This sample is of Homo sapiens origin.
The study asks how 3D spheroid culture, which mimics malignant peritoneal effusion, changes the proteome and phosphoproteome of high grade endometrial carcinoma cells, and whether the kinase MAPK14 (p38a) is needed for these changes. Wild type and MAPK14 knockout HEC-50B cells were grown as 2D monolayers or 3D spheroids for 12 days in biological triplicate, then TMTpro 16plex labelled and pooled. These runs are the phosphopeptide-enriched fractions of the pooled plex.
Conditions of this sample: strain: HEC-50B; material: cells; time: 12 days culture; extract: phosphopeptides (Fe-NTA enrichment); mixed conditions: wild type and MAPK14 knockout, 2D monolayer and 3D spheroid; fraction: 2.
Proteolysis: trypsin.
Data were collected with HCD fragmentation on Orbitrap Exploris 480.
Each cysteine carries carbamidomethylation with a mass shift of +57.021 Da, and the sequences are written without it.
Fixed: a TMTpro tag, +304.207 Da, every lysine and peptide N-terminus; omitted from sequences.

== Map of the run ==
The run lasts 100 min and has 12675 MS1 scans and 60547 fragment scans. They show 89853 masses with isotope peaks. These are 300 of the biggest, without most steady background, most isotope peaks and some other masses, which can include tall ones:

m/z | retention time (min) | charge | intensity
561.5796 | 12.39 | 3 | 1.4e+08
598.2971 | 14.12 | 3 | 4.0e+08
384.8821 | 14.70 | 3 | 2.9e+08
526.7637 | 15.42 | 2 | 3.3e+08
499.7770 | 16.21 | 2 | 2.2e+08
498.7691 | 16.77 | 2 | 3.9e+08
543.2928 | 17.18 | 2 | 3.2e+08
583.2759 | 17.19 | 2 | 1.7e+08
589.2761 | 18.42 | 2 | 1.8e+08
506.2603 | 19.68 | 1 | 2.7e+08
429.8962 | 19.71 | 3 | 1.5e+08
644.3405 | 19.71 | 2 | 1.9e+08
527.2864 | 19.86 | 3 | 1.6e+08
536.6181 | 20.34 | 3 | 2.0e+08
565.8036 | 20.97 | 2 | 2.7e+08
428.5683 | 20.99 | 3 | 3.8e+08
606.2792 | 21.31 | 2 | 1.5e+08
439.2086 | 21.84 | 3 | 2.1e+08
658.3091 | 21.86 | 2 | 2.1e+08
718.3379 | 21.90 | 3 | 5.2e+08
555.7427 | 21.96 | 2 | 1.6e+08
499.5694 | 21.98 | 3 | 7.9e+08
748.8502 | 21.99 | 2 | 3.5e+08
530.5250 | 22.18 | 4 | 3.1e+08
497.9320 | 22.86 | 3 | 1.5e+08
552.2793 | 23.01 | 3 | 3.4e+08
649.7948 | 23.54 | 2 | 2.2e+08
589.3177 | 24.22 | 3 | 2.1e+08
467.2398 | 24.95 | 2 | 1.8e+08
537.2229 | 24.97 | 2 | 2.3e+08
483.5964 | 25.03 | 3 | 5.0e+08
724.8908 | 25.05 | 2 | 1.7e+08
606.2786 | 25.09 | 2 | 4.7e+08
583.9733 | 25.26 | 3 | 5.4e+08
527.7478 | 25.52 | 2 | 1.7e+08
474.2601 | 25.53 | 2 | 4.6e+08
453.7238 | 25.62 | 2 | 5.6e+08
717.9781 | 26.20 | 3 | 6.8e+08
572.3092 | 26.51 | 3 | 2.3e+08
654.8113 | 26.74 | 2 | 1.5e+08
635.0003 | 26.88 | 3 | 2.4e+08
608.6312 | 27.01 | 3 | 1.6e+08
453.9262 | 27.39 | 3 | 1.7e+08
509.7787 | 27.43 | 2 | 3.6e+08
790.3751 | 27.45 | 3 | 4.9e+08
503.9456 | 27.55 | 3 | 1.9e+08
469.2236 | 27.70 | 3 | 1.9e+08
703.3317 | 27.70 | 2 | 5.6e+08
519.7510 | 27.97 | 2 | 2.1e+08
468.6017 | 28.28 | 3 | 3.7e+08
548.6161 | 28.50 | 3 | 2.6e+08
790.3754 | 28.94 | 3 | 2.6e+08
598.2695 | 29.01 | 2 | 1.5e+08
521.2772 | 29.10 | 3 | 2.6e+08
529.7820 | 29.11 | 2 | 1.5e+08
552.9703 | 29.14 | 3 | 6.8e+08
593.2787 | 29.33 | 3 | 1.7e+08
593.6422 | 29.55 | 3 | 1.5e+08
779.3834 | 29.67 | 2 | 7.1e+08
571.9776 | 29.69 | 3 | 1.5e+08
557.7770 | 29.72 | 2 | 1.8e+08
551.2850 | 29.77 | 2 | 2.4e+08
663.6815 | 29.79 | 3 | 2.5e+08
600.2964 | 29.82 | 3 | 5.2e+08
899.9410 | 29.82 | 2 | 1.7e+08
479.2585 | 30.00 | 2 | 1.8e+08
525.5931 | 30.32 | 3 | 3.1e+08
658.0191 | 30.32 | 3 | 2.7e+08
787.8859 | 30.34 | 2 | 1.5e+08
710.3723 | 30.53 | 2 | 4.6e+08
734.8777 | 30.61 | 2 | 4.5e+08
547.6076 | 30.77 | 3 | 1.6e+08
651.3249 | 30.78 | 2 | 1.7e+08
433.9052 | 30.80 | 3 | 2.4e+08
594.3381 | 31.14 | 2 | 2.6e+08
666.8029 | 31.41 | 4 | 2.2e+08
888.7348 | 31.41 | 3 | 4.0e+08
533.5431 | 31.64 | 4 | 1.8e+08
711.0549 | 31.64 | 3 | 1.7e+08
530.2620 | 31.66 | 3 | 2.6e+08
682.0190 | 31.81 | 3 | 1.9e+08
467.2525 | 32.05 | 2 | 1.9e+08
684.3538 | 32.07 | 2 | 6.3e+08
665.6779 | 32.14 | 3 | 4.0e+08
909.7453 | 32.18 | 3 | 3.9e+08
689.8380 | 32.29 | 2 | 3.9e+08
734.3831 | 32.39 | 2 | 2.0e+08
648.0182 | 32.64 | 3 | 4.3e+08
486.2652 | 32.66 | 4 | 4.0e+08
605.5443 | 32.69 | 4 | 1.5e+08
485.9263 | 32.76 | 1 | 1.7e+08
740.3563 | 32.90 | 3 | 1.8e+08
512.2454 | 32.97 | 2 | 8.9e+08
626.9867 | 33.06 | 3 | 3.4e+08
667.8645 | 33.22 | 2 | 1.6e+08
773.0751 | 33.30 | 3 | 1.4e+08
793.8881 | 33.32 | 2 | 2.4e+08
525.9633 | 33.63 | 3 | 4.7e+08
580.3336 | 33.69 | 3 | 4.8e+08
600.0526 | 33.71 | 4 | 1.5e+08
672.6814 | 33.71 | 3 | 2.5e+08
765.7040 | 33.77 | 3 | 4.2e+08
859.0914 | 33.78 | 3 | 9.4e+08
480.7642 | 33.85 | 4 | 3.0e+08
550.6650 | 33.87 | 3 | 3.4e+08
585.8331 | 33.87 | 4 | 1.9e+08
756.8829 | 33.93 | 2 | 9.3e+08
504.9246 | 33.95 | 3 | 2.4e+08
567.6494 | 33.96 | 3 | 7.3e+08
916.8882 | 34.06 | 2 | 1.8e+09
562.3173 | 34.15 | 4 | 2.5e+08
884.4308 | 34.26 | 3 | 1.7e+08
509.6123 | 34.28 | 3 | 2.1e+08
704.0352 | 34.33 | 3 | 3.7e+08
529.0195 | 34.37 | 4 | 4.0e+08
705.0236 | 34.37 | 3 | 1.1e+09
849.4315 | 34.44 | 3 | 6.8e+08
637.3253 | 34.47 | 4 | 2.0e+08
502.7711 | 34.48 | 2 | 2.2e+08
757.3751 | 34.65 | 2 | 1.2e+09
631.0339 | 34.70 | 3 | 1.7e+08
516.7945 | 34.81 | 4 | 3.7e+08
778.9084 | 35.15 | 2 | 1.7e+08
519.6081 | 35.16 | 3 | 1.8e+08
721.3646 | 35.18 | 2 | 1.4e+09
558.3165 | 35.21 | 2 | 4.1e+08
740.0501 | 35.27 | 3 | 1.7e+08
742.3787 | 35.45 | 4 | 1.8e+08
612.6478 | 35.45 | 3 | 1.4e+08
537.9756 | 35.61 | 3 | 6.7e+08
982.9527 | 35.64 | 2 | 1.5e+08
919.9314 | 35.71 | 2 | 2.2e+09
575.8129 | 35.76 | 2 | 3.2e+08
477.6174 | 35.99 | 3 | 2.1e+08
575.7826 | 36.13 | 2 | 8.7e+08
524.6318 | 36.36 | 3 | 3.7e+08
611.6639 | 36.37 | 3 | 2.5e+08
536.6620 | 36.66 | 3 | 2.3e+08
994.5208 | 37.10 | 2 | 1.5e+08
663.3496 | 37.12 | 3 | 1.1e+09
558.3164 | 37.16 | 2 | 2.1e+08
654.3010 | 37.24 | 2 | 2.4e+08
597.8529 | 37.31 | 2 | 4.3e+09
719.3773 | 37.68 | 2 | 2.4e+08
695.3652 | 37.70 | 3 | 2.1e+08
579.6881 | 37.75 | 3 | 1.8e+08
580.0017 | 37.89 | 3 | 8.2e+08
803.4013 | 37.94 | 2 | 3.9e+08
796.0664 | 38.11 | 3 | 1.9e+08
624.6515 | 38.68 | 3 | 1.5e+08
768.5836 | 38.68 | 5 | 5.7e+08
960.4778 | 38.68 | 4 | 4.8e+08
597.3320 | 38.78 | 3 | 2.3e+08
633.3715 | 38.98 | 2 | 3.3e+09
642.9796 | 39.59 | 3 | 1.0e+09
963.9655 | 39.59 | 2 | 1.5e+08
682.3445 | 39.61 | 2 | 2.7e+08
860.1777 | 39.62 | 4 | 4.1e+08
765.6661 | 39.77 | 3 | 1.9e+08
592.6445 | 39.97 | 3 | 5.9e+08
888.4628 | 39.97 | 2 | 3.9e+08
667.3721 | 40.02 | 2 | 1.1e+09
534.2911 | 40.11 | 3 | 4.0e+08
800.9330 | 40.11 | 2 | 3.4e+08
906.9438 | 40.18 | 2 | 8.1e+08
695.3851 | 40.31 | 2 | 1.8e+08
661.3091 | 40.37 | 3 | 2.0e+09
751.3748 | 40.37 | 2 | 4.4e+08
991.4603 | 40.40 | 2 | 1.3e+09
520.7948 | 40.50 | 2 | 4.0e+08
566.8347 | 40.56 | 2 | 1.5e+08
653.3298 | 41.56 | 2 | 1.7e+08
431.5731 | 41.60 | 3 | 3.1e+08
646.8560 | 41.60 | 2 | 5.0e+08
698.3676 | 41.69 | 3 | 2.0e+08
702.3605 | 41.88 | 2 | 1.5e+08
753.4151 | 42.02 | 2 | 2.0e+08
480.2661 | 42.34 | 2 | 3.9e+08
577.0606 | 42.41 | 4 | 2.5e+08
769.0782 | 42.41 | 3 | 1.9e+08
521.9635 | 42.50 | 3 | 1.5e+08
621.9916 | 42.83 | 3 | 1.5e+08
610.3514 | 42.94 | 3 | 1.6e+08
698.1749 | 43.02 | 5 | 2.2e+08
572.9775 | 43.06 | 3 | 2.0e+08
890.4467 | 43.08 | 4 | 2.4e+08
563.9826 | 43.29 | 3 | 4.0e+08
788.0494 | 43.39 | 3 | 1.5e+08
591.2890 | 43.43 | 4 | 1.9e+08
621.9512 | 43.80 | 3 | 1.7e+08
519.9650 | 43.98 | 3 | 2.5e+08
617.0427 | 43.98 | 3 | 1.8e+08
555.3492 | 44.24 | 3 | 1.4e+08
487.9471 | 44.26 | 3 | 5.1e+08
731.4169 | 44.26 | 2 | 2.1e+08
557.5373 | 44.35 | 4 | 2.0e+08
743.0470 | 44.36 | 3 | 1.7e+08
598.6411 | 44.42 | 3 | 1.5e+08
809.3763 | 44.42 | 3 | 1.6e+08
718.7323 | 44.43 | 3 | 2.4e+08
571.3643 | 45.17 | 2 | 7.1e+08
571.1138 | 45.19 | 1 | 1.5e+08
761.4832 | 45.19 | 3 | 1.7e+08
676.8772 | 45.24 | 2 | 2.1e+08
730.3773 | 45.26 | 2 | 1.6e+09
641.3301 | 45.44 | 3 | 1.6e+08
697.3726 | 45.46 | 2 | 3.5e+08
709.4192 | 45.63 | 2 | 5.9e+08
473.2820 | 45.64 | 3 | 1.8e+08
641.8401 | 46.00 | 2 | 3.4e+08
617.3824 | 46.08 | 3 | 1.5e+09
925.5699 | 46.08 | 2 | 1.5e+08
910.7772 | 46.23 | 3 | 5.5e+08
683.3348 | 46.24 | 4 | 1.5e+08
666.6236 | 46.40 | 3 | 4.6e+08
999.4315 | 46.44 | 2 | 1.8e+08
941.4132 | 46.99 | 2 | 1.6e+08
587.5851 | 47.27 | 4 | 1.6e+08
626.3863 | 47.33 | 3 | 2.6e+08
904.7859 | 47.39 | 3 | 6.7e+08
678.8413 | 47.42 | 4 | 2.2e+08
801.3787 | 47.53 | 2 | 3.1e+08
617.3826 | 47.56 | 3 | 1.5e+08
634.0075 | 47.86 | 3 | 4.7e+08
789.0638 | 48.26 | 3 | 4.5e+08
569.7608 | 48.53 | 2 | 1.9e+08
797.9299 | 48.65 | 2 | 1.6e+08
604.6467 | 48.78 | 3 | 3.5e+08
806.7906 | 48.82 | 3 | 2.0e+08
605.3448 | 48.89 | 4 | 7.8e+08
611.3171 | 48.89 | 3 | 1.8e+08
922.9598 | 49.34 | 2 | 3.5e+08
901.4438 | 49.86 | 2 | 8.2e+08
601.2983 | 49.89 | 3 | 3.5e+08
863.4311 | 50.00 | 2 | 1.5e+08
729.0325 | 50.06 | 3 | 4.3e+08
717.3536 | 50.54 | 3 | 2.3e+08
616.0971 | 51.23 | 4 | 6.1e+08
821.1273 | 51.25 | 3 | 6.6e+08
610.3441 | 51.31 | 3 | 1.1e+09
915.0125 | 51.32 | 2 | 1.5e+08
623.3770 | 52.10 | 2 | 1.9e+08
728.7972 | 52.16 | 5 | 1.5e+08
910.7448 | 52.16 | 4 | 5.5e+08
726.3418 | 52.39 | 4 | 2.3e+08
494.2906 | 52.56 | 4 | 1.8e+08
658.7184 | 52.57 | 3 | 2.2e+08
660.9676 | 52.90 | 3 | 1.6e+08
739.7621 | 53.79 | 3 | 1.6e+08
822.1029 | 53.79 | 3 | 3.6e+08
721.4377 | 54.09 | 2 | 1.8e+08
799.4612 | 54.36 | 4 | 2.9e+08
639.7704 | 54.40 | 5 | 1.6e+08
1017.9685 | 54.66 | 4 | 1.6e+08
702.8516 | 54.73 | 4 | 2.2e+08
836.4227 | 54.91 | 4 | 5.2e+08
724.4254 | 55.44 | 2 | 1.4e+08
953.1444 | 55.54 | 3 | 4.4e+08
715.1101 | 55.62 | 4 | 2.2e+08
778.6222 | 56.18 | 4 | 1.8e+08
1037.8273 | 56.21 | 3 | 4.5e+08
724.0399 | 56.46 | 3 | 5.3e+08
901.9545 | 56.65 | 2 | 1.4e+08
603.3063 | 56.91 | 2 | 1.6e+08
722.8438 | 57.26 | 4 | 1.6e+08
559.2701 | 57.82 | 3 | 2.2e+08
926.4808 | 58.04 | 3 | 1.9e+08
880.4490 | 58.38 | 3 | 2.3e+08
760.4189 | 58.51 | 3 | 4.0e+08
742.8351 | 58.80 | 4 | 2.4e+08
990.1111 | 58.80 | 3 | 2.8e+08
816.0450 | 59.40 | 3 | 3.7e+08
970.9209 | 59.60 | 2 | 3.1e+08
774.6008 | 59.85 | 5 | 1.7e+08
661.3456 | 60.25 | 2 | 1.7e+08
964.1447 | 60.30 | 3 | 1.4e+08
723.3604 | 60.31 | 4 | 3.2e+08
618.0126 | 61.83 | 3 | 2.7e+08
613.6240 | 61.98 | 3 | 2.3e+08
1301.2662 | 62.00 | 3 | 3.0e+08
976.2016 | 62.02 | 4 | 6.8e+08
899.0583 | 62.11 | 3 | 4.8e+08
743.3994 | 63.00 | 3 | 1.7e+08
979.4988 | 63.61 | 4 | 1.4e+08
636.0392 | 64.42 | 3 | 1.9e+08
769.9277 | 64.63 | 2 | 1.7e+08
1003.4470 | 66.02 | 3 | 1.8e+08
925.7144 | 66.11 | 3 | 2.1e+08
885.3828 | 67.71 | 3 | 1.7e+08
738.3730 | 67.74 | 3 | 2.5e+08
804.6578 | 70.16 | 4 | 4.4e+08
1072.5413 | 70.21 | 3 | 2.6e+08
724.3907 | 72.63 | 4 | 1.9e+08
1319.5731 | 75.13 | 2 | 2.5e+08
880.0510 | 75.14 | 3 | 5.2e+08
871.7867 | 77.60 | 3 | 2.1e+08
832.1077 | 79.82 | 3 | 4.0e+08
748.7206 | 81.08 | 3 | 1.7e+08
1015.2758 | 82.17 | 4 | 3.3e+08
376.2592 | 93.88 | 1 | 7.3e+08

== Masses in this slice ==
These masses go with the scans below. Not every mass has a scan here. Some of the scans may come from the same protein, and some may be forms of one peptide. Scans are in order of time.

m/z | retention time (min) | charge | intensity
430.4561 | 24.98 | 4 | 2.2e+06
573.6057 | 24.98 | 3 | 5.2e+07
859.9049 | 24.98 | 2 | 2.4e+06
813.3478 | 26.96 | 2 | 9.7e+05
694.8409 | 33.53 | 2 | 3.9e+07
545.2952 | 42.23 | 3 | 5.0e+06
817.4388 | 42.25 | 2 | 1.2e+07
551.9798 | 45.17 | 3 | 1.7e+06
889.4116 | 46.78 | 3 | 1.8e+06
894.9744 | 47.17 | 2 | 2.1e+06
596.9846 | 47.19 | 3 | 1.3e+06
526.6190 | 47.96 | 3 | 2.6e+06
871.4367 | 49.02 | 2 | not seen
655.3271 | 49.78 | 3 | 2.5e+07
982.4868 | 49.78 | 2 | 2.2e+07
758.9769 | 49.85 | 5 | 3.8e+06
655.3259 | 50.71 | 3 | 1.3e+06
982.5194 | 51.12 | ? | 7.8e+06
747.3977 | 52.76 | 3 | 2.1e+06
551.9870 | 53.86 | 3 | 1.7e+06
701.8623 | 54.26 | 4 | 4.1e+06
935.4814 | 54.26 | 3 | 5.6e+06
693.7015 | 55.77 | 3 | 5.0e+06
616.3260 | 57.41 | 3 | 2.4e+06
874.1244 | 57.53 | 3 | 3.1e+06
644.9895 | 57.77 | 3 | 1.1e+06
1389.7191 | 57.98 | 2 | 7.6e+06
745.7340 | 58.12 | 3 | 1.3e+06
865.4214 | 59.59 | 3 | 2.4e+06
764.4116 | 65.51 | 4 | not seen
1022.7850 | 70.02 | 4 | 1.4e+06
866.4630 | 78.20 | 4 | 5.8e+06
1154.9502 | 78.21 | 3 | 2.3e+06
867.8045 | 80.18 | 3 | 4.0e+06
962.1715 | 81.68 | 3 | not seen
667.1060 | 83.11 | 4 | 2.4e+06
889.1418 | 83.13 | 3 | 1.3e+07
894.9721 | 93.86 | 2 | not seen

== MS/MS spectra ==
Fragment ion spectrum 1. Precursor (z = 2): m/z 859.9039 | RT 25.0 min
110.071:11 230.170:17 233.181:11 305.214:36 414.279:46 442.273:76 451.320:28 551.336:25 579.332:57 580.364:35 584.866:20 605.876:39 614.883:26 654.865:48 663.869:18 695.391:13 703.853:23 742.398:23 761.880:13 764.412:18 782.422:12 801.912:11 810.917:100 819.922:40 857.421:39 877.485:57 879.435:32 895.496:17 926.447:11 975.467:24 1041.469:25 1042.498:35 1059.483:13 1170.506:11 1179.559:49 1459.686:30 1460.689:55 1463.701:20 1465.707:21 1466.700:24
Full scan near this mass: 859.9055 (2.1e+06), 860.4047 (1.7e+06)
Marked peaks:
451.320 y1 +K
580.364 y2 +E
695.391 y3 +D
442.273 b1 +H
579.332 b2 +H
742.398 b3 +Y
857.421 b4 +D
764.412 y4-H3PO4
879.435 y5-H3PO4
1042.498 y6-H3PO4
1179.559 y7-H3PO4
926.447 b5-H3PO4
1041.469 b6-H3PO4
1170.506 b7-H3PO4
414.279 a1
551.336 a2
810.917 p-H3PO4^2+
110.071 immonium H
305.214 tag ion
Hits:
#1 HHYDS[+79.9663]DEK (99%)

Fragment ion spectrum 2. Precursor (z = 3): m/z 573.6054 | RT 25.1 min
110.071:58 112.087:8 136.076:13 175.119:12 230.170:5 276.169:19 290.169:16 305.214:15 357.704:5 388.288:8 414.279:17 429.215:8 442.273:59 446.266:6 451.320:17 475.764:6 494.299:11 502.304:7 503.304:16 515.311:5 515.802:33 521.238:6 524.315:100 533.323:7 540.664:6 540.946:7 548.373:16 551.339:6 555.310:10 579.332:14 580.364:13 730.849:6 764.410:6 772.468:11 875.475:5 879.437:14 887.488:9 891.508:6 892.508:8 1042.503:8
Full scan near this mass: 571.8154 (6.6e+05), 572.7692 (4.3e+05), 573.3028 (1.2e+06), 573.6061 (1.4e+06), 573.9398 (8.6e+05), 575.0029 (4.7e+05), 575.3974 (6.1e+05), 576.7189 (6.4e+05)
Same neutral mass as scan 1, at another charge and at about the same time. The peaks in common include that scan's b1, b2, y1 and y2.
Marked peaks:
451.320 y1 +K
580.364 y2 +E
442.273 b1 +H
579.332 b2 +H
290.169 b2^2+
429.215 b4^2+ +YD
764.410 y4-H3PO4
879.437 y5-H3PO4
1042.503 y6-H3PO4
521.238 b6-H3PO4^2+
414.279 a1
551.339 a2
540.946 p-H3PO4^3+
110.071 immonium H
136.076 immonium Y
305.214 tag ion
Hits:
#1 HHYDS[+79.9663]DEK (98%)

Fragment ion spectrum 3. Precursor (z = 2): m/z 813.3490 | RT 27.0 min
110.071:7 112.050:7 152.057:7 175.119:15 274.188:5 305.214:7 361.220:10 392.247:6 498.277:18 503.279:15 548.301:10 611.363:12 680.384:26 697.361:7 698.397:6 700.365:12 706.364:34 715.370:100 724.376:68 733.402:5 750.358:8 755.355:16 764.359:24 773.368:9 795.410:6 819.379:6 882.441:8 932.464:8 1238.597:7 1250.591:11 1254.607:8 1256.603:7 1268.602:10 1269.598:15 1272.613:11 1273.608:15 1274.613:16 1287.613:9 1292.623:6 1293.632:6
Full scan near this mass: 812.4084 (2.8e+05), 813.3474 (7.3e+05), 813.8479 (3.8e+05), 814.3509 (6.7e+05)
Marked peaks:
175.119 y1 +R
274.188 y2 +V
361.220 y3 +S
498.277 y4 +H
611.363 y5 +I
392.247 b1 +S
680.384 y6-H3PO4
795.410 y7-H3PO4
882.441 y8-H3PO4
548.301 b3-H3PO4
750.358 b5-H3PO4
764.359 p-H3PO4^2+
110.071 immonium H
305.214 tag ion
Hits:
#1 SSS[+79.9663]SDS[+79.9663]IHSVR (55%)
#2 SS[+79.9663]SSDS[+79.9663]IHSVR (35%)

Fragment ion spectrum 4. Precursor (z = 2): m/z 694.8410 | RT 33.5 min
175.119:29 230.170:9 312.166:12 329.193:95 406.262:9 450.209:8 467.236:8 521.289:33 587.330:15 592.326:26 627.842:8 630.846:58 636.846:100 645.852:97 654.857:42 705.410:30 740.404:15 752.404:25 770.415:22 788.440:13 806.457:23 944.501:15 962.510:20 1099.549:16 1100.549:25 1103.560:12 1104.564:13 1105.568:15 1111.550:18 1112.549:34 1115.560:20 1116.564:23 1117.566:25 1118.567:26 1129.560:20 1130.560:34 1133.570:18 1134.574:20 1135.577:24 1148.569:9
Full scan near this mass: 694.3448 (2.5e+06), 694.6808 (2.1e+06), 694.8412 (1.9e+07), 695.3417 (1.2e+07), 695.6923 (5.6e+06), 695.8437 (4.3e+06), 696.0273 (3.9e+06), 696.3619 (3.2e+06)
Marked peaks:
175.119 y1 +R
329.193 y3 +PG
406.262 b1 +T
521.289 b2 +D
592.326 b3 +A
705.410 b4 +L
806.457 b5 +T
312.166 y3-NH3
770.415 y8-H3PO4
788.440 b5-H2O
962.510 b7-H3PO4
645.852 p-H3PO4^2+
Hits:
#1 TDALTSS[+79.9663]PGR (95%)

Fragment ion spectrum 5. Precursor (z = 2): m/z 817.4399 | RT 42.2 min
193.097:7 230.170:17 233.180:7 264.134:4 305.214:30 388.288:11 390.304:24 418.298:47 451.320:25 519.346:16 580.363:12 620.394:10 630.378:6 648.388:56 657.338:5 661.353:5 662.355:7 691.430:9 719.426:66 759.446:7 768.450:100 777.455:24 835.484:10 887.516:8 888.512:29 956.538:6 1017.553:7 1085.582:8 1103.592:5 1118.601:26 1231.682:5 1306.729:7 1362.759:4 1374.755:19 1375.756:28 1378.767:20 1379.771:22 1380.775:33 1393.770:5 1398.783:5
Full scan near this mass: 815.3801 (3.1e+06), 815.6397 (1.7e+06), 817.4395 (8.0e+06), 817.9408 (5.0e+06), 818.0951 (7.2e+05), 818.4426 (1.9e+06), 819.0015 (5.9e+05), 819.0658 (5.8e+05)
Marked peaks:
451.320 y1 +K
580.363 y2 +E
418.298 b1 +I
519.346 b2 +T
648.388 b3 +E
719.426 b4 +A
887.516 b6 +PA
888.512 y6-H3PO4
1017.553 y7-H3PO4
1118.601 y8-H3PO4
630.378 b3-H2O
956.538 b7-H3PO4
1085.582 b8-H3PO4
390.304 a1
620.394 a3
691.430 a4
768.450 p-H3PO4^2+
305.214 tag ion
Hits:
#1 ITEAPAS[+79.9663]EK (99%)

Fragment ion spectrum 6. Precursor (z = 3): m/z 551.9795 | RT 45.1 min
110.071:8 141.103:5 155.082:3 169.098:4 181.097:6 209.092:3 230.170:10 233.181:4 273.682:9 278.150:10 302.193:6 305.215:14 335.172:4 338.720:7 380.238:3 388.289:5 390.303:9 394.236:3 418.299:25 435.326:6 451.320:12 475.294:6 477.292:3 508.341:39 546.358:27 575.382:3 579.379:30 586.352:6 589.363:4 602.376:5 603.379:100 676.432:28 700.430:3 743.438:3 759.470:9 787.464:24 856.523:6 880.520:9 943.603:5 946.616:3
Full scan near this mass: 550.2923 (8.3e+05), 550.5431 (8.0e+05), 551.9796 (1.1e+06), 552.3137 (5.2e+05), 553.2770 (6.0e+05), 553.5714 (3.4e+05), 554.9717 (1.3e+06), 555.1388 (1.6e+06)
Marked peaks:
451.320 y1 +K
508.341 y2 +G
579.379 y3 +A
676.432 y4 +P
338.720 y4^2+
418.299 b1 +L
546.358 b2 +Q
603.379 b3 +G
700.430 b4 +P
759.470 y5-H3PO4
380.238 y5-H3PO4^2+
856.523 y6-H3PO4
477.292 y7-H3PO4^2+
586.352 b3-NH3
880.520 b6-H3PO4
390.303 a1
575.382 a3
141.103 internal PA-CO
155.082 internal GP
169.098 internal PA
305.215 tag ion
Hits:
#1 LQGPPT[+79.9663]PAGK (99%)

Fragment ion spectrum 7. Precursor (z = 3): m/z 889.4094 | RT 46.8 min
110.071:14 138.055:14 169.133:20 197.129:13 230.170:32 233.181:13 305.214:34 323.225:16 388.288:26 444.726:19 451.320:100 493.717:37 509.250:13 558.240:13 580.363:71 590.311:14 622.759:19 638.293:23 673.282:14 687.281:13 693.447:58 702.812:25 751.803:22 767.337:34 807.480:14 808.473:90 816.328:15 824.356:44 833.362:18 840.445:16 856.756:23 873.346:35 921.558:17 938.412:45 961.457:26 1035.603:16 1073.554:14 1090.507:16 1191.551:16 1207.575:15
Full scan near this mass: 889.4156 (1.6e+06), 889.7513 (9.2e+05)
Marked peaks:
451.320 y1 +K
580.363 y2 +E
693.447 y3 +L
808.473 y4 +D
921.558 y5 +I
1035.603 y6 +N
493.717 b5^2+
558.240 b6^2+ +E
622.759 b7^2+ +E
687.281 b8^2+ +E
751.803 b9^2+ +E
816.328 b10^2+ +E
873.346 b11^2+ +N
444.726 b5-H3PO4^2+
509.250 b6-H3PO4^2+
638.293 b8-H3PO4^2+
702.812 b9-H3PO4^2+
767.337 b10-H3PO4^2+
824.356 b11-H3PO4^2+
938.412 b13-H3PO4^2+
856.756 p-H3PO4^3+
305.214 tag ion
Hits:
#1 NRS[+79.9663]EDEEEEENIDLEK (90%)

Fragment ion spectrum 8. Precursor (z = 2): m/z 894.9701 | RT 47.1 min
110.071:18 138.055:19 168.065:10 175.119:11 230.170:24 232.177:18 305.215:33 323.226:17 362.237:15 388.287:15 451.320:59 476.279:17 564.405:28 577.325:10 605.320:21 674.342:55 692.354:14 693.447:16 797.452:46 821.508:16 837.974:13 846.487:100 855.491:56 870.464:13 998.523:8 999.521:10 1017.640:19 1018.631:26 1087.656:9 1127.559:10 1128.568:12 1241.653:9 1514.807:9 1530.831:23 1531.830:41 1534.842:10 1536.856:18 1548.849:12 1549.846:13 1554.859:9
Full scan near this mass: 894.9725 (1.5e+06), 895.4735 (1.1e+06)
Marked peaks:
451.320 y1 +K
564.405 y2 +L
693.447 y3 +E
821.508 y4 +Q
362.237 b1 +G
476.279 b2 +N
605.320 b3 +E
674.342 b4-H3PO4
870.464 b6-H3PO4
998.523 b7-H3PO4
1127.559 b8-H3PO4
577.325 a3
305.215 tag ion
999.521 b7-H3PO4 isotope
1128.568 b8-H3PO4 isotope
Hits:
#1 GNES[+79.9663]PVQELK (99%)

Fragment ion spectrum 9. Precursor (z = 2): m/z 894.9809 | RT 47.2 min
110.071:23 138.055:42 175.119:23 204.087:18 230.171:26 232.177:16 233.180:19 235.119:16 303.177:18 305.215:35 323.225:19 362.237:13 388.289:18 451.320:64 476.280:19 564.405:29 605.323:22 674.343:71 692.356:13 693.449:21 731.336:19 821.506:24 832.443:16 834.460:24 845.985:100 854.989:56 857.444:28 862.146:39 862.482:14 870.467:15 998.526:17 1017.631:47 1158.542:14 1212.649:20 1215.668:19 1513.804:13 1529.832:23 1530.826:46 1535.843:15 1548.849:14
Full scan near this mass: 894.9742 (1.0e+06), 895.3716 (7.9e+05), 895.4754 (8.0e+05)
Same precursor as scan 8 and at about the same time. Shared peaks include that scan's b1, b2, b3, y1, y2, y3 and y4.
Marked peaks:
451.320 y1 +K
564.405 y2 +L
693.449 y3 +E
821.506 y4 +Q
1017.631 y6 +PV
362.237 b1 +G
476.280 b2 +N
605.323 b3 +E
674.343 b4-H3PO4
870.467 b6-H3PO4
998.526 b7-H3PO4
845.985 p-H3PO4^2+
305.215 tag ion
Hits:
#1 GNES[+79.9663]PVQELK (90%)

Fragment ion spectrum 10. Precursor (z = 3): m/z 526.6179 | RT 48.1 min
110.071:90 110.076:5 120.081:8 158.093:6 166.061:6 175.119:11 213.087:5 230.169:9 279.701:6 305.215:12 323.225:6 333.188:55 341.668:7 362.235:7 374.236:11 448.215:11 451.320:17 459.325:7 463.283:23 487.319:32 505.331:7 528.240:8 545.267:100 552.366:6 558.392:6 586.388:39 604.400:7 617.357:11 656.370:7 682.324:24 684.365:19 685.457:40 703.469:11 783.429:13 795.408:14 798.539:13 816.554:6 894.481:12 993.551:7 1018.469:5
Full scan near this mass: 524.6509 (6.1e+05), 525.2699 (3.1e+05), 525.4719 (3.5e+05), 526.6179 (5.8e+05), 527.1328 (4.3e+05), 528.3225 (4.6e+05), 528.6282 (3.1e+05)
Marked peaks:
175.119 y1 +R
333.188 y3 +TG
448.215 y4 +D
545.267 y5 +P
682.324 y6 +H
341.668 y6^2+
795.408 y7 +I
894.481 y8 +V
993.551 y9 +V
684.365 b3 +S[+79.9663]IV
783.429 b4 +V
158.093 y1-NH3
528.240 y5-NH3
487.319 b2-H3PO4
586.388 b3-H3PO4
685.457 b4-H3PO4
798.539 b5-H3PO4
656.370 a3
213.087 internal PD
110.071 immonium H
305.215 tag ion
Hits:
#1 S[+79.9663]IVVIHPDTGR (99%)

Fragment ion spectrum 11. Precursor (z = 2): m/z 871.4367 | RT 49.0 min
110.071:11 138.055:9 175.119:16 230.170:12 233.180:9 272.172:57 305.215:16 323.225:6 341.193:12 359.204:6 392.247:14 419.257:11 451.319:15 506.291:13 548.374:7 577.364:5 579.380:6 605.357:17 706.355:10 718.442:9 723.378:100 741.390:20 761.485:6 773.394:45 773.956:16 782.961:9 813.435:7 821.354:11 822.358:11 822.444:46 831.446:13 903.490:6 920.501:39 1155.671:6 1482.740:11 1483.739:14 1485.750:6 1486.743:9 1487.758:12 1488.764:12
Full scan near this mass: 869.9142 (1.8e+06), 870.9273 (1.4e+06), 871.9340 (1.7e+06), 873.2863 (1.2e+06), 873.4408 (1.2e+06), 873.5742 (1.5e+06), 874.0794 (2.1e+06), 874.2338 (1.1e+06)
Marked peaks:
175.119 y1 +R
272.172 y2 +P
821.354 y7
419.257 b1 +N
506.291 b2 +S
605.357 b3 +V
718.442 b4 +L
920.501 b6 +SD
341.193 y3-H3PO4
723.378 y7-H3PO4
577.364 a3
305.215 tag ion
822.358 y7 isotope
Hits:
#1 NSVLSDPGLDS[+79.9663]PR with an M+1 precursor (85%)

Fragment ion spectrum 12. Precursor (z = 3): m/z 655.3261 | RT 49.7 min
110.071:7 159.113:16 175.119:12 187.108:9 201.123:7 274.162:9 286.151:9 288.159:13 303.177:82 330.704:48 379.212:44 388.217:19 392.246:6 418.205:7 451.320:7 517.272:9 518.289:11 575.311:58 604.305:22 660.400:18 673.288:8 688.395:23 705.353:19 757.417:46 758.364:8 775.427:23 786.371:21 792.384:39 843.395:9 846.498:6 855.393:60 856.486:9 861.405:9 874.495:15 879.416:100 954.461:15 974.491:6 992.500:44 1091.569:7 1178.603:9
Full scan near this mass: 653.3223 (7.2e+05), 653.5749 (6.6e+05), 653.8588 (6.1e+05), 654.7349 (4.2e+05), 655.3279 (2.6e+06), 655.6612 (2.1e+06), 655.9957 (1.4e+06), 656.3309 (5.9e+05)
Marked peaks:
175.119 y1 +R
303.177 y2 +Q
418.205 y3 +D
517.272 y4 +V
604.305 y5 +S
705.353 y6 +T
792.384 y7 +S
879.416 y8 +S
992.500 y9 +I
1091.569 y10 +V
1178.603 y11 +S
392.246 b1 +S
673.288 b4 +GS[+79.9663]G
786.371 b5 +I
286.151 y2-NH3
861.405 y8-H2O
974.491 y9-H2O
518.289 b3-H3PO4
575.311 b4-H3PO4
688.395 b5-H3PO4
775.427 b6-H3PO4
855.393 b6-H2O
874.495 b7-H3PO4
954.461 b7-H2O
159.113 internal SV-CO
187.108 internal SV
201.123 internal IS
Hits:
#1 SGS[+79.9663]GISVISSTSVDQR (95%)

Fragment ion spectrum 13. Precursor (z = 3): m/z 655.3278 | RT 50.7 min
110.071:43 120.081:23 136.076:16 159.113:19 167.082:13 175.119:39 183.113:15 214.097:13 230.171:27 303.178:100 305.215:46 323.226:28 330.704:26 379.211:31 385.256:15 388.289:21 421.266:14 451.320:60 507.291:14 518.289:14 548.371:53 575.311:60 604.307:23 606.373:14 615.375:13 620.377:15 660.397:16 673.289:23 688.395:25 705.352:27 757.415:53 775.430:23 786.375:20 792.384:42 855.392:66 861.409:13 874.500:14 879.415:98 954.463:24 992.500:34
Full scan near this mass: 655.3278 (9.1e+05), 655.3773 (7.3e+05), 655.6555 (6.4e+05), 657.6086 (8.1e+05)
Same precursor as scan 12. The peaks in common include that scan's b5, y1, y2, y5, y6, y7, y8 and y9.
Marked peaks:
175.119 y1 +R
303.178 y2 +Q
604.307 y5 +SVD
705.352 y6 +T
792.384 y7 +S
879.415 y8 +S
992.500 y9 +I
673.289 b4
786.375 b5 +I
861.409 y8-H2O
518.289 b3-H3PO4
575.311 b4-H3PO4
688.395 b5-H3PO4
775.430 b6-H3PO4
855.392 b6-H2O
874.500 b7-H3PO4
954.463 b7-H2O
305.215 tag ion
Hits:
#1 SGS[+79.9663]GISVISSTSVDQR (80%)
#2 S[+79.9663]GSGISVISSTSVDQR (20%)

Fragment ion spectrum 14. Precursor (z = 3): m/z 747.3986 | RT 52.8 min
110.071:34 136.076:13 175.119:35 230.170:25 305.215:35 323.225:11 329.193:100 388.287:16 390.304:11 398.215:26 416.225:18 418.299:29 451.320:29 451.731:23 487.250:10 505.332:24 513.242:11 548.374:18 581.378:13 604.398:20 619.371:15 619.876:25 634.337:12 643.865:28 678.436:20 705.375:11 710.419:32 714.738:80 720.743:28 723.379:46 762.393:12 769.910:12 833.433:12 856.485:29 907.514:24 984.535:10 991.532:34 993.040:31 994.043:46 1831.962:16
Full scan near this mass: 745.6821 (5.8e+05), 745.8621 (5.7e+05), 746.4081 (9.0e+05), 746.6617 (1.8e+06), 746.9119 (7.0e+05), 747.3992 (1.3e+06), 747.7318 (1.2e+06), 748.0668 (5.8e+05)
Marked peaks:
175.119 y1 +R
329.193 y3 +PG
418.299 b1 +L
505.332 b2 +S
604.398 b3 +V
856.485 b5 +HD
710.419 b7^2+ +MK
398.215 y4-H3PO4
513.242 y5-H3PO4
723.379 y7-H3PO4
643.865 y9-H3PO4^2+
769.910 y11-H3PO4^2+
907.514 b11-H3PO4^2+
390.304 a1
714.738 p-H3PO4^3+
110.071 immonium H
305.215 tag ion
Hits:
#1 LSVHDMKPLDS[+79.9663]PGR (99%)

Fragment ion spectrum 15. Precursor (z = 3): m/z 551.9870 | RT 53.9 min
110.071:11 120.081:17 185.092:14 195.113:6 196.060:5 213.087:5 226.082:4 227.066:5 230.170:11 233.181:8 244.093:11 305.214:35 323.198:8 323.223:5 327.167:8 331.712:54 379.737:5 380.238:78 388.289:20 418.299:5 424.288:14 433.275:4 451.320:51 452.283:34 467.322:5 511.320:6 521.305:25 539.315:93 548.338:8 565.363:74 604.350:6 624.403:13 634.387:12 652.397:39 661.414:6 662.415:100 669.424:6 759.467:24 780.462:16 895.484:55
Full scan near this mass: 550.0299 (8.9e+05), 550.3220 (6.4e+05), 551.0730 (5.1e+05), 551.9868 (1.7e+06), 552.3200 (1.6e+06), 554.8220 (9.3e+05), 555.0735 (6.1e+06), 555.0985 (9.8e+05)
Marked peaks:
451.320 y1 +K
565.363 y2 +N
662.415 y3 +P
331.712 y3^2+
759.467 y4 +P
380.238 y4^2+
452.283 b1 +F
539.315 b2 +S
652.397 b3 +L
780.462 b4 +Q
895.484 b5 +D
548.338 y2-NH3
323.198 y3-NH3^2+
521.305 b2-H2O
634.387 b3-H2O
424.288 a1
511.320 a2
624.403 a3
185.092 internal DP-CO
195.113 internal PP
213.087 internal DP
244.093 internal QD
120.081 immonium F
305.214 tag ion
Hits:
#1 FSLQDPPNK (99%)

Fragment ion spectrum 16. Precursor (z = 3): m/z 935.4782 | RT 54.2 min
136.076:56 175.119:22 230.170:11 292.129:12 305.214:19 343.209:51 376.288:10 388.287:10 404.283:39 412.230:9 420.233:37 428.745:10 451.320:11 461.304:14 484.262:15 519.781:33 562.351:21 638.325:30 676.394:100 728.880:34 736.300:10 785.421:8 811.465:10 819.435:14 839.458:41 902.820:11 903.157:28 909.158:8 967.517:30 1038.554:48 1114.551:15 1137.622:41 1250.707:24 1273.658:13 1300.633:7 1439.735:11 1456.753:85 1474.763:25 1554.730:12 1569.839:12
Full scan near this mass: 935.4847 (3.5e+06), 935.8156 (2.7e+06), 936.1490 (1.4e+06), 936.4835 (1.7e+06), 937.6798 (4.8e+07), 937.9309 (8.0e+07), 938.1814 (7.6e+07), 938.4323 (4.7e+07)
Marked peaks:
175.119 y1 +R
343.209 y3 +PA
736.300 y6 +PES[+79.9663]
1554.730 y10
404.283 b1 +V
461.304 b2 +G
562.351 b3 +T
676.394 b4 +N
839.458 b5 +Y
967.517 b6 +Q
1038.554 b7 +A
1137.622 b8 +V
1250.707 b9 +I
412.230 y4-H3PO4
638.325 y6-H3PO4
1456.753 y10-H3PO4
728.880 y10-H3PO4^2+
1569.839 y11-H3PO4
785.421 y11-H3PO4^2+
376.288 a1
811.465 a5
902.820 p-H3PO4^3+
292.129 internal YQ
819.435 internal PECK
136.076 immonium Y
305.214 tag ion
903.157 p-H3PO4^3+ isotope
Hits:
#1 VGTNYQAVIPECKPES[+79.9663]PAR (99%)

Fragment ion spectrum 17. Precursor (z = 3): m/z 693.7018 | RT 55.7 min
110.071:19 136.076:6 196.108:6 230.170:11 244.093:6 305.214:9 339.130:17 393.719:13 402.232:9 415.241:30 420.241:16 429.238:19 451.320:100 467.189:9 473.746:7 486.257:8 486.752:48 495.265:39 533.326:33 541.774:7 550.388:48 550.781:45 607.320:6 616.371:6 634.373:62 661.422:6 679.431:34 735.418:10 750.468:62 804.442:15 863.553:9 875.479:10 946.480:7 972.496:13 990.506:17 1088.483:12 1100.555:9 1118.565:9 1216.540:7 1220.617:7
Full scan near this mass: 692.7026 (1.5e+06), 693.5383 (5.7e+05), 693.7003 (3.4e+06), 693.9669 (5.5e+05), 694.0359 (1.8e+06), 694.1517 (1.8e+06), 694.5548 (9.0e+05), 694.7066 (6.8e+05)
Marked peaks:
451.320 y1 +K
550.388 y2 +V
679.431 y3 +E
750.468 y4 +A
863.553 y5 +I
420.241 b1 +D
533.326 b2 +I
634.373 b3 +T
735.418 b4 +T
1088.483 b7 +S[+79.9663]AD
1216.540 b8 +Q
661.422 y3-H2O
804.442 b5-H3PO4
875.479 b6-H3PO4
990.506 b7-H3PO4
1118.565 b8-H3PO4
244.093 internal DQ
305.214 tag ion
Hits:
#1 DITTS[+79.9663]ADQIAEVK (95%)

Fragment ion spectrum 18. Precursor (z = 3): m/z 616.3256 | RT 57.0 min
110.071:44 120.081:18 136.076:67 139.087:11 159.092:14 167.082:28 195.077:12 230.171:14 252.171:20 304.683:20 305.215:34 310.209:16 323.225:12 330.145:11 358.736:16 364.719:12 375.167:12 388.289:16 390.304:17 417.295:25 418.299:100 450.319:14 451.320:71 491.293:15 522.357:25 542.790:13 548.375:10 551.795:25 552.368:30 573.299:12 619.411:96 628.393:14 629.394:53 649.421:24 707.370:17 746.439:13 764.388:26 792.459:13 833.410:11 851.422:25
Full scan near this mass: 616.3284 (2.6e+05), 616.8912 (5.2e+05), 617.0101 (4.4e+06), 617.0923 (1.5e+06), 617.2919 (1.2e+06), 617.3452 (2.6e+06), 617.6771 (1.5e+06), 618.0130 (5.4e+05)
Marked peaks:
451.320 y1 +K
522.357 y2 +A
619.411 y3 +P
310.209 y3^2+
358.736 y4^2+ +P
491.293 b1 +W
707.370 b3 +TD
764.388 b4 +G
851.422 b5 +S
833.410 b5-H2O
159.092 immonium W
305.215 tag ion
Hits:
#1 WTDGSLS[+79.9663]PPAK (98%)

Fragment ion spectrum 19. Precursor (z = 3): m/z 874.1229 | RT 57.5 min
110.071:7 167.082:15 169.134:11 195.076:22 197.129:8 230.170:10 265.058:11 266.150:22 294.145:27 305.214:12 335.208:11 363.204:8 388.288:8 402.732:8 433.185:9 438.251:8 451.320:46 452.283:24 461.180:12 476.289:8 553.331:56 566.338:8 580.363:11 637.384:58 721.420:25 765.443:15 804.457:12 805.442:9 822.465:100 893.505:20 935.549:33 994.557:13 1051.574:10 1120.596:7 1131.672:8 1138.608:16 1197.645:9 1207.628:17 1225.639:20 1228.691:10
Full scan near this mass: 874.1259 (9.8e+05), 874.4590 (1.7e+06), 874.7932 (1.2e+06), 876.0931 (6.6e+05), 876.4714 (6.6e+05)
Marked peaks:
451.320 y1 +K
580.363 y2 +E
637.384 y3 +G
765.443 y4 +Q
935.549 y6 +LG
1131.672 y8 +PV
566.338 y8^2+
452.283 b1 +F
553.331 b2 +T
721.420 b4 +PA
822.465 b5 +T
893.505 b6 +A
994.557 b7 +T
1051.574 b8 +G
1138.608 b9 +S
1225.639 b10 +S
805.442 y5-NH3
402.732 y5-H2O^2+
804.457 b5-H2O
1120.596 b9-H2O
1207.628 b10-H2O
1197.645 a10
169.134 internal PV-CO
197.129 internal PV
265.058 internal PS[+79.9663]
461.180 internal PS[+79.9663]PV
305.214 tag ion
Hits:
#1 FTPATATGSSPS[+79.9663]PVLGQGEK (95%)

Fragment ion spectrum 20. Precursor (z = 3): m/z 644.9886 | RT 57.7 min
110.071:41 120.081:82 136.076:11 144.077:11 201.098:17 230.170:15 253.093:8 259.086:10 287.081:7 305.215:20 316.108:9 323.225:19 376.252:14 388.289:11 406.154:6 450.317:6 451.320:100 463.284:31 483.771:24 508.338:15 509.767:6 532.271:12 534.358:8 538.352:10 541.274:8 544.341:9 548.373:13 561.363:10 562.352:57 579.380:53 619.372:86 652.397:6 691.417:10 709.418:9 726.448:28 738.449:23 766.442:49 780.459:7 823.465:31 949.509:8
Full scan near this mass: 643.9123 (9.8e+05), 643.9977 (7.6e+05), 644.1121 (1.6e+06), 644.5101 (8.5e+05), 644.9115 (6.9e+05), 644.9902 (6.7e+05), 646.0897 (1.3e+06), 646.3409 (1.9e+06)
Marked peaks:
451.320 y1 +K
579.380 y2 +Q
726.448 y3 +F
376.252 b1 +A
463.284 b2 +S
562.352 b3 +V
619.372 b4 +G
766.442 b5 +F
823.465 b6 +G
709.418 y3-NH3
544.341 b3-H2O
949.509 b8-H3PO4
534.358 a3
738.449 a5
120.081 immonium F
305.215 tag ion
Hits:
#1 ASVGFGGS[+79.9663]CFQK (99%)

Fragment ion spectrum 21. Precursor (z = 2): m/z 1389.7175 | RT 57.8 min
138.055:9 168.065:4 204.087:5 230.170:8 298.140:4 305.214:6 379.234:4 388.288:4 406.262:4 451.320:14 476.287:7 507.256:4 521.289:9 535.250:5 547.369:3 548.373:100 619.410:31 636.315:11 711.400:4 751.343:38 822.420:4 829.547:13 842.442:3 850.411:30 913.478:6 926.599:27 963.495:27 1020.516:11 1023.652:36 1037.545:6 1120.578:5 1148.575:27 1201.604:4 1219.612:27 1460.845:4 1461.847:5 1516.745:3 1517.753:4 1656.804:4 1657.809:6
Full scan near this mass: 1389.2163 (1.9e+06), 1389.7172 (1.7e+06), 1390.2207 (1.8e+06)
Marked peaks:
451.320 y1 +K
548.373 y2 +P
619.410 y3 +A
829.547 y5 +PI
926.599 y6 +P
1023.652 y7 +P
406.262 b1 +T
521.289 b2 +D
636.315 b3 +D
751.343 b4 +D
850.411 b5 +V
963.495 b6 +I
1020.516 b7 +G
1148.575 b8 +Q
1219.612 b9 +A
1516.745 b12 +PAE
1460.845 y12-H3PO4
1201.604 b9-H2O
1656.804 b14-H3PO4
822.420 a5
1120.578 a8
298.140 internal PAE
379.234 internal PPIA
476.287 internal PPPIA
305.214 tag ion
1461.847 y12-H3PO4 isotope
1517.753 b12 isotope
1657.809 b14-H3PO4 isotope
Hits:
#1 TDDDVIGQAPAEAS[+79.9663]PPPIAPK with an M+1 precursor (90%)

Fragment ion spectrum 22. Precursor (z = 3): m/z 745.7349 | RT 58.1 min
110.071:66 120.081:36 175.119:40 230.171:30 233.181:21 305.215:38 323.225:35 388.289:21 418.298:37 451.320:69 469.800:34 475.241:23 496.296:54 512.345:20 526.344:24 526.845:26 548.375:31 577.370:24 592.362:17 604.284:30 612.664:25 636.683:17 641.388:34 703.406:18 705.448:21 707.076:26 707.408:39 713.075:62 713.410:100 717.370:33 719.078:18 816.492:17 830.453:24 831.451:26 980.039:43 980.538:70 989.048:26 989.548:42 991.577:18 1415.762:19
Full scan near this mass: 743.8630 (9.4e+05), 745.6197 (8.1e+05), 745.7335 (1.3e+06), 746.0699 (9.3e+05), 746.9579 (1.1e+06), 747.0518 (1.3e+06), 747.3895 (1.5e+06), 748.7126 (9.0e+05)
Marked peaks:
451.320 y1 +K
991.577 y6
496.296 y6^2+
418.298 b1 +L
592.362 b3 +SS
705.448 b4 +L
816.492 y4-NH3
713.075 p-H3PO4^3+
305.215 tag ion
713.410 p-H3PO4^3+ isotope
Hits:
#1 LSSLS[+79.9663]SLGDSAPERK (45%)
#2 LSSLSS[+79.9663]LGDSAPERK (40%)

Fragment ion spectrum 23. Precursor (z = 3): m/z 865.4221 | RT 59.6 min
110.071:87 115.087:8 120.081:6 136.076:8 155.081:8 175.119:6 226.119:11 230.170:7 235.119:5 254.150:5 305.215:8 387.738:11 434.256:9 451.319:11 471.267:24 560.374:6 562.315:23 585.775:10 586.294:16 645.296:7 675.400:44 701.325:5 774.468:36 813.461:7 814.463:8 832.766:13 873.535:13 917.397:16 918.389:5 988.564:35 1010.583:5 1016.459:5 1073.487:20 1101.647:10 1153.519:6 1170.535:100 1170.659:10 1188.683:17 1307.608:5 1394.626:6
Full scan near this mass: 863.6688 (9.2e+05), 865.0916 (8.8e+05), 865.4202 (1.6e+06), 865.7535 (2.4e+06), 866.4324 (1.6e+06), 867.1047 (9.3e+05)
Marked peaks:
175.119 y1 +R
434.256 b1 +E
562.315 b2 +Q
675.400 b3 +I
774.468 b4 +V
873.535 b5 +V
988.564 b6 +D
1101.647 b7 +L
1188.683 b8 +S
471.267 y4-H3PO4
586.294 y5-H3PO4
701.325 y6-H3PO4
917.397 y8-H3PO4
1073.487 y10-H3PO4
1170.535 y11-H3PO4
585.775 y11-H3PO4^2+
1307.608 y12-H3PO4
1394.626 y13-H3PO4
1170.659 b8-H2O
155.081 internal PG
235.119 internal HP
254.150 internal PGV
110.071 immonium H
305.215 tag ion
Hits:
#1 EQIVVDLSHPGVSEDDQVS[+79.9663]R with an M+1 precursor (99%)

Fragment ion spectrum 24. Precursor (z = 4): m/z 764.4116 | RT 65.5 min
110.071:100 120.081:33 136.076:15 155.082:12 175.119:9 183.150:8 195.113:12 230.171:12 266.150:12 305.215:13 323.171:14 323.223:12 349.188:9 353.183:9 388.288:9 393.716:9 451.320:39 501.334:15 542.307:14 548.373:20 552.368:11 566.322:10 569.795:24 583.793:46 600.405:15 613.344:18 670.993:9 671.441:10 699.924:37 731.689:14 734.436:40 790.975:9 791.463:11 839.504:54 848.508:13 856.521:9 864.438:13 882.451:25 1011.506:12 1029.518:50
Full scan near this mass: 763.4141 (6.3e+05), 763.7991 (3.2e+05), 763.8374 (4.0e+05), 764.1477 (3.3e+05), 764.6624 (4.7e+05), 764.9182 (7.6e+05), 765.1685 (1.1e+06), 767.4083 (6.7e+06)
Marked peaks:
175.119 y1 +R
542.307 y5
699.924 y10^2+
882.451 b6
1029.518 b7 +F
583.793 b8^2+ +H
734.436 y11-H3PO4^2+
790.975 y12-H3PO4^2+
839.504 y13-H3PO4^2+
864.438 b6-H2O
1011.506 b7-H2O
155.082 internal PG
110.071 immonium H
120.081 immonium F
305.215 tag ion
Hits:
#1 SSSQSTFHIPLS[+79.9663]PVEVKPGNVR (90%)

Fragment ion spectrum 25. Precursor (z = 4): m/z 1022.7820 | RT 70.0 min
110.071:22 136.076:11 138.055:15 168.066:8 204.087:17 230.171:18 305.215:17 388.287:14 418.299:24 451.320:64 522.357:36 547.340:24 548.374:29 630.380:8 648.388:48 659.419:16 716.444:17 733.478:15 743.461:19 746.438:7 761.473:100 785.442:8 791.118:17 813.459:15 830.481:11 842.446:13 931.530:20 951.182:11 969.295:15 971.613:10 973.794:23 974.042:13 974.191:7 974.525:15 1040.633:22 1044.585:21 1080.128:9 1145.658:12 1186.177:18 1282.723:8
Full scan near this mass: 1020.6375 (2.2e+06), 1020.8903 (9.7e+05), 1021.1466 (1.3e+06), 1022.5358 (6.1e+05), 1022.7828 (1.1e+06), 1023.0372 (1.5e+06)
Marked peaks:
451.320 y1 +K
522.357 y2 +A
659.419 y3 +H
716.444 y4 +G
830.481 y5 +N
931.530 y6 +T
1145.658 y8 +TL
1282.723 y9 +H
813.459 y12^2+ +PVF
1080.128 y14^2+ +TK
1186.177 y16^2+ +PD
791.118 y16^3+
418.299 b1 +L
547.340 b2 +E
648.388 b3 +T
761.473 b4 +L
971.613 b6 +PL
630.380 b3-H2O
743.461 b4-H2O
1040.633 b7-H3PO4
733.478 a4
746.438 internal PDTK
110.071 immonium H
305.215 tag ion
Hits:
#1 LETLPLS[+79.9663]PGS[+79.9663]GAEPDTKPVFHTLTNGHAK with an M+1 precursor (98%)

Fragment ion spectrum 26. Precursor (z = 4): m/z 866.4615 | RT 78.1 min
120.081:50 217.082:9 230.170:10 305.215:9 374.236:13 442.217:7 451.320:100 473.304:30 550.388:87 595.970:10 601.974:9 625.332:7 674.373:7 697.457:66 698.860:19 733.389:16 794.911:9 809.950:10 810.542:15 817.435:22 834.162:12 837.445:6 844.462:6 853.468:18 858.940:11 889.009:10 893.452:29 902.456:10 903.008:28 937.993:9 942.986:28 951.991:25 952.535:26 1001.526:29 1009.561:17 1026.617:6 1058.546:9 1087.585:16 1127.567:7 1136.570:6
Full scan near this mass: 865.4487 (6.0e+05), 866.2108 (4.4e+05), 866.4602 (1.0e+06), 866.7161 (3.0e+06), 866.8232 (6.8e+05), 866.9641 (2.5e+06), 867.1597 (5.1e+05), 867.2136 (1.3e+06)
Marked peaks:
451.320 y1 +K
550.388 y2 +V
697.457 y3 +F
810.542 y4 +L
1026.617 y6 +SE
674.373 y9^2+ +SSF
625.332 b8^2+
794.911 b11^2+ +PNQ
858.940 b12^2+ +Q
902.456 b13^2+ +S
951.991 b14^2+ +V
1001.526 b15^2+ +V
1058.546 b16^2+ +N
473.304 b2-H3PO4
809.950 b12-H3PO4^2+
853.468 b13-H3PO4^2+
893.452 b13-H2O^2+
903.008 b14-H3PO4^2+
942.986 b14-H2O^2+
952.535 b15-H3PO4^2+
1009.561 b16-H3PO4^2+
1136.570 b18-H2O^2+
217.082 internal SE
120.081 immonium F
305.215 tag ion
Hits:
#1 S[+79.9663]VPNTPLRPNQQSVVNSSFSELFVK (95%)

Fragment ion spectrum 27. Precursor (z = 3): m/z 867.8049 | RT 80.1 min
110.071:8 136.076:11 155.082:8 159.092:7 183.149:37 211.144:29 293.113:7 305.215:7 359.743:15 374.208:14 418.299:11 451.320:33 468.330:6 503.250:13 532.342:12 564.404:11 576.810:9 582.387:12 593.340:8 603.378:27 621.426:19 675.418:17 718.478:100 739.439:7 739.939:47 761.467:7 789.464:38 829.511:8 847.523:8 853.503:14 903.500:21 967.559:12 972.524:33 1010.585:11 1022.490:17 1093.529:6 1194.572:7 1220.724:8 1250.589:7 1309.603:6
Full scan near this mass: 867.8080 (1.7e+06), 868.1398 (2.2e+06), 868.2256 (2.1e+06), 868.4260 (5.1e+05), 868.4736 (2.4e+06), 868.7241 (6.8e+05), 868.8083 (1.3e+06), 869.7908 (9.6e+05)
Marked peaks:
451.320 y1 +K
564.404 y2 +L
621.426 y3 +G
718.478 y4 +P
359.743 y4^2+
847.523 y5 +E
1010.585 y6 +Y
1220.724 y8 +PI
418.299 b1 +I
532.342 b2 +N
603.378 b3 +A
789.464 b4 +W
903.500 b5 +N
829.511 y5-H2O
972.524 b6-H3PO4
1250.589 b8-H2O
761.467 a4
155.082 internal PG
183.149 internal LP-CO
211.144 internal LP
293.113 internal YE
374.208 internal PIY
503.250 internal PIYE
136.076 immonium Y
159.092 immonium W
305.215 tag ion
Hits:
#1 INAWNS[+79.9663]PTLPIYEPGLK (98%)

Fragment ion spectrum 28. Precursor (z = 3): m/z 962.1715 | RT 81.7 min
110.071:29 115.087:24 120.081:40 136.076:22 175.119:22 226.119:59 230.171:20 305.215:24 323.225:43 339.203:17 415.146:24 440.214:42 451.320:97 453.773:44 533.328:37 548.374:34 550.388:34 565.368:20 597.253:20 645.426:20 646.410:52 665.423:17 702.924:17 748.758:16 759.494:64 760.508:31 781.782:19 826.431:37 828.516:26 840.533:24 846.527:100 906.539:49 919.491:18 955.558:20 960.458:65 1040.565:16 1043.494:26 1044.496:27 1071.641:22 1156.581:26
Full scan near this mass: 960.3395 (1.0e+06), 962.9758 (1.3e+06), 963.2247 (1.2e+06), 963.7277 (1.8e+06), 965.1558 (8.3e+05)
Marked peaks:
175.119 y1 +R
960.458 y8
533.328 b2 +LD
646.410 b3 +I
759.494 b4 +I
846.527 b5 +S
1071.641 b7 +PQ
1043.494 y9-H3PO4
1156.581 y10-H3PO4
828.516 b5-H2O
339.203 internal PQL
305.215 tag ion
1044.496 y9-H3PO4 isotope
Hits:
#1 LDIISPQLSSASLLT[+79.9663]PQSAECLR with an M+1 precursor (85%)

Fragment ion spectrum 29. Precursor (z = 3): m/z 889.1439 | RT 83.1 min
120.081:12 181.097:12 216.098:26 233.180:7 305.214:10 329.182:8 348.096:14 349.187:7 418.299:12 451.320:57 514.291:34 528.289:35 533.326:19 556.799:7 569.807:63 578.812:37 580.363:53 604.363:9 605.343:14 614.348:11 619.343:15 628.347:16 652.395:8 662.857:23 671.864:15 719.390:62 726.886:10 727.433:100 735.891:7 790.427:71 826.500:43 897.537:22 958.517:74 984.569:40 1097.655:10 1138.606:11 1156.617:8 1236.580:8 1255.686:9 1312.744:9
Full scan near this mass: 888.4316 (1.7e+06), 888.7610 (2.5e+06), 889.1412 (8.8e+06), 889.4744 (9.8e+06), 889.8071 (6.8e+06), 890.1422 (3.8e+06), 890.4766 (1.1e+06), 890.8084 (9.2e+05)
Marked peaks:
451.320 y1 +K
580.363 y2 +E
727.433 y3 +F
826.500 y4 +V
897.537 y5 +A
984.569 y6 +S
1097.655 y7 +L
1312.744 y9 +SQ
418.299 b1 +L
533.326 b2 +D
604.363 b3 +A
719.390 b4 +D
790.427 b5 +A
958.517 b7-H3PO4
1156.617 b9-H3PO4
1236.580 b9-H2O
1255.686 b10-H3PO4
216.098 internal SQ
329.182 internal SQL
120.081 immonium F
305.214 tag ion
Hits:
#1 LDADAVS[+79.9663]PTVSQLSAVFEK (90%)

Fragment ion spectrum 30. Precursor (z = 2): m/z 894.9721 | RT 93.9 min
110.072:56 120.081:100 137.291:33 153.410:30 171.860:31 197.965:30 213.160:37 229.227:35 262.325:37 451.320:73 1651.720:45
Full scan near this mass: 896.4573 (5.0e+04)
Marked peaks: no ion series assigned
Hits: none found

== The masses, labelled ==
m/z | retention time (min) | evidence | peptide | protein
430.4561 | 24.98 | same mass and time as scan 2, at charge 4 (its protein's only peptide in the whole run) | HHYDS[+79.9663]DEK | DDX50 (rests on one peptide)
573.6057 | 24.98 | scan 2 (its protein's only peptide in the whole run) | HHYDS[+79.9663]DEK | DDX50 (rests on one peptide)
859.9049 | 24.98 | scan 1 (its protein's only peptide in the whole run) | HHYDS[+79.9663]DEK | DDX50 (rests on one peptide)
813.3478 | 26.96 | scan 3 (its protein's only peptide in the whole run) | SSS[+79.9663]SDS[+79.9663]IHSVR (site uncertain) | SSH1 (rests on one peptide)
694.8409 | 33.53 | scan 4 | TDALTSS[+79.9663]PGR | MCM2
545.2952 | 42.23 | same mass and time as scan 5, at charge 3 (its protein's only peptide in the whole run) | ITEAPAS[+79.9663]EK | HMGN5 (rests on one peptide)
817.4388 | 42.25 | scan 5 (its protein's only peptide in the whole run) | ITEAPAS[+79.9663]EK | HMGN5 (rests on one peptide)
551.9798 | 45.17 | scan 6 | LQGPPT[+79.9663]PAGK | IRX5
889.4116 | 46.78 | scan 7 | NRS[+79.9663]EDEEEEENIDLEK | IRX5
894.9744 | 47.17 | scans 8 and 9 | GNES[+79.9663]PVQELK | WDR44
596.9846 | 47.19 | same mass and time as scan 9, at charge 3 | GNES[+79.9663]PVQELK | WDR44
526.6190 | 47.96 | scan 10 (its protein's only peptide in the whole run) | S[+79.9663]IVVIHPDTGR | PPL (rests on one peptide)
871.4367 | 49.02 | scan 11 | NSVLSDPGLDS[+79.9663]PR with an M+1 precursor | ARHGEF11
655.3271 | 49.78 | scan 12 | SGS[+79.9663]GISVISSTSVDQR | ITSN1
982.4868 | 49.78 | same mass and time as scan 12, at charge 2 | SGS[+79.9663]GISVISSTSVDQR | ITSN1
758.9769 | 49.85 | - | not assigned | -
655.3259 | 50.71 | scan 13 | SGS[+79.9663]GISVISSTSVDQR (site uncertain) | ITSN1
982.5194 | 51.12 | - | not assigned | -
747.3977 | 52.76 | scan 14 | LSVHDMKPLDS[+79.9663]PGR | TRIP11
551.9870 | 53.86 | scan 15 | FSLQDPPNK | UGDH
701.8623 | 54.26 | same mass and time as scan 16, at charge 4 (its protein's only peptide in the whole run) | VGTNYQAVIPECKPES[+79.9663]PAR | RCOR2 (rests on one peptide)
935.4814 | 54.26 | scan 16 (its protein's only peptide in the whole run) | VGTNYQAVIPECKPES[+79.9663]PAR | RCOR2 (rests on one peptide)
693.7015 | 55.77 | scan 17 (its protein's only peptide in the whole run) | DITTS[+79.9663]ADQIAEVK | SSH2 (rests on one peptide)
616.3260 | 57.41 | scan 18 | WTDGSLS[+79.9663]PPAK | ARHGEF11
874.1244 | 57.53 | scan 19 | FTPATATGSSPS[+79.9663]PVLGQGEK | ITSN1
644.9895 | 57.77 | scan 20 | ASVGFGGS[+79.9663]CFQK | UGDH
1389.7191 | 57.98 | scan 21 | TDDDVIGQAPAEAS[+79.9663]PPPIAPK with an M+1 precursor | COBLL1
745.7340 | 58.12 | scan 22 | LSSLS[+79.9663]SLGDSAPERK (site uncertain) | ARHGEF11
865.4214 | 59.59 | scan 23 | EQIVVDLSHPGVSEDDQVS[+79.9663]R with an M+1 precursor | UGDH
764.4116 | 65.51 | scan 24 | SSSQSTFHIPLS[+79.9663]PVEVKPGNVR | ARHGEF11
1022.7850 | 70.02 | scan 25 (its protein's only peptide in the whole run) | LETLPLS[+79.9663]PGS[+79.9663]GAEPDTKPVFHTLTNGHAK with an M+1 precursor | HNF1B (rests on one peptide)
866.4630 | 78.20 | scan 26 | S[+79.9663]VPNTPLRPNQQSVVNSSFSELFVK | TRIP11
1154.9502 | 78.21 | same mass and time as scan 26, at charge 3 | S[+79.9663]VPNTPLRPNQQSVVNSSFSELFVK | TRIP11
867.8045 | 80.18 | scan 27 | INAWNS[+79.9663]PTLPIYEPGLK | UGDH
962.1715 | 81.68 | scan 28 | LDIISPQLSSASLLT[+79.9663]PQSAECLR with an M+1 precursor | TRIP11
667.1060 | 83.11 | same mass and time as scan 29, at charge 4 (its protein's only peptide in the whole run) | LDADAVS[+79.9663]PTVSQLSAVFEK | PPP1R9B (rests on one peptide)
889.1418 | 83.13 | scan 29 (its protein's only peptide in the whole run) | LDADAVS[+79.9663]PTVSQLSAVFEK | PPP1R9B (rests on one peptide)
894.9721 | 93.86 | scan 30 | not assigned | -

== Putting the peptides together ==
- Scans 6 and 7: 2 peptides of Iroquois-class homeodomain protein IRX-5 (IRX5, P78411). These scans cover residues 183-198 and 232-241 of its 483 residues.
- Scans 11, 18, 22 and 24: 4 peptides of Rho guanine nucleotide exchange factor 11 (ARHGEF11, O15085). These scans cover residues 12-26, 241-253, 545-566 and 1474-1484 of its 1522 residues.
- Scans 12, 13 and 19: 2 peptides of Intersectin-1 (ITSN1, Q15811). These scans cover residues 313-328 and 893-912 of its 1721 residues.
- Scans 14, 26 and 28: 3 peptides of Thyroid receptor-interacting protein 11 (TRIP11, Q15643). These scans cover residues 1309-1331, 1842-1866 and 1881-1894 of its 1979 residues.
- Scans 15, 20, 23 and 27: 4 peptides of UDP-glucose 6-dehydrogenase (UGDH, O60701). These scans cover residues 42-58, 268-279, 374-393 and 482-490 of its 494 residues.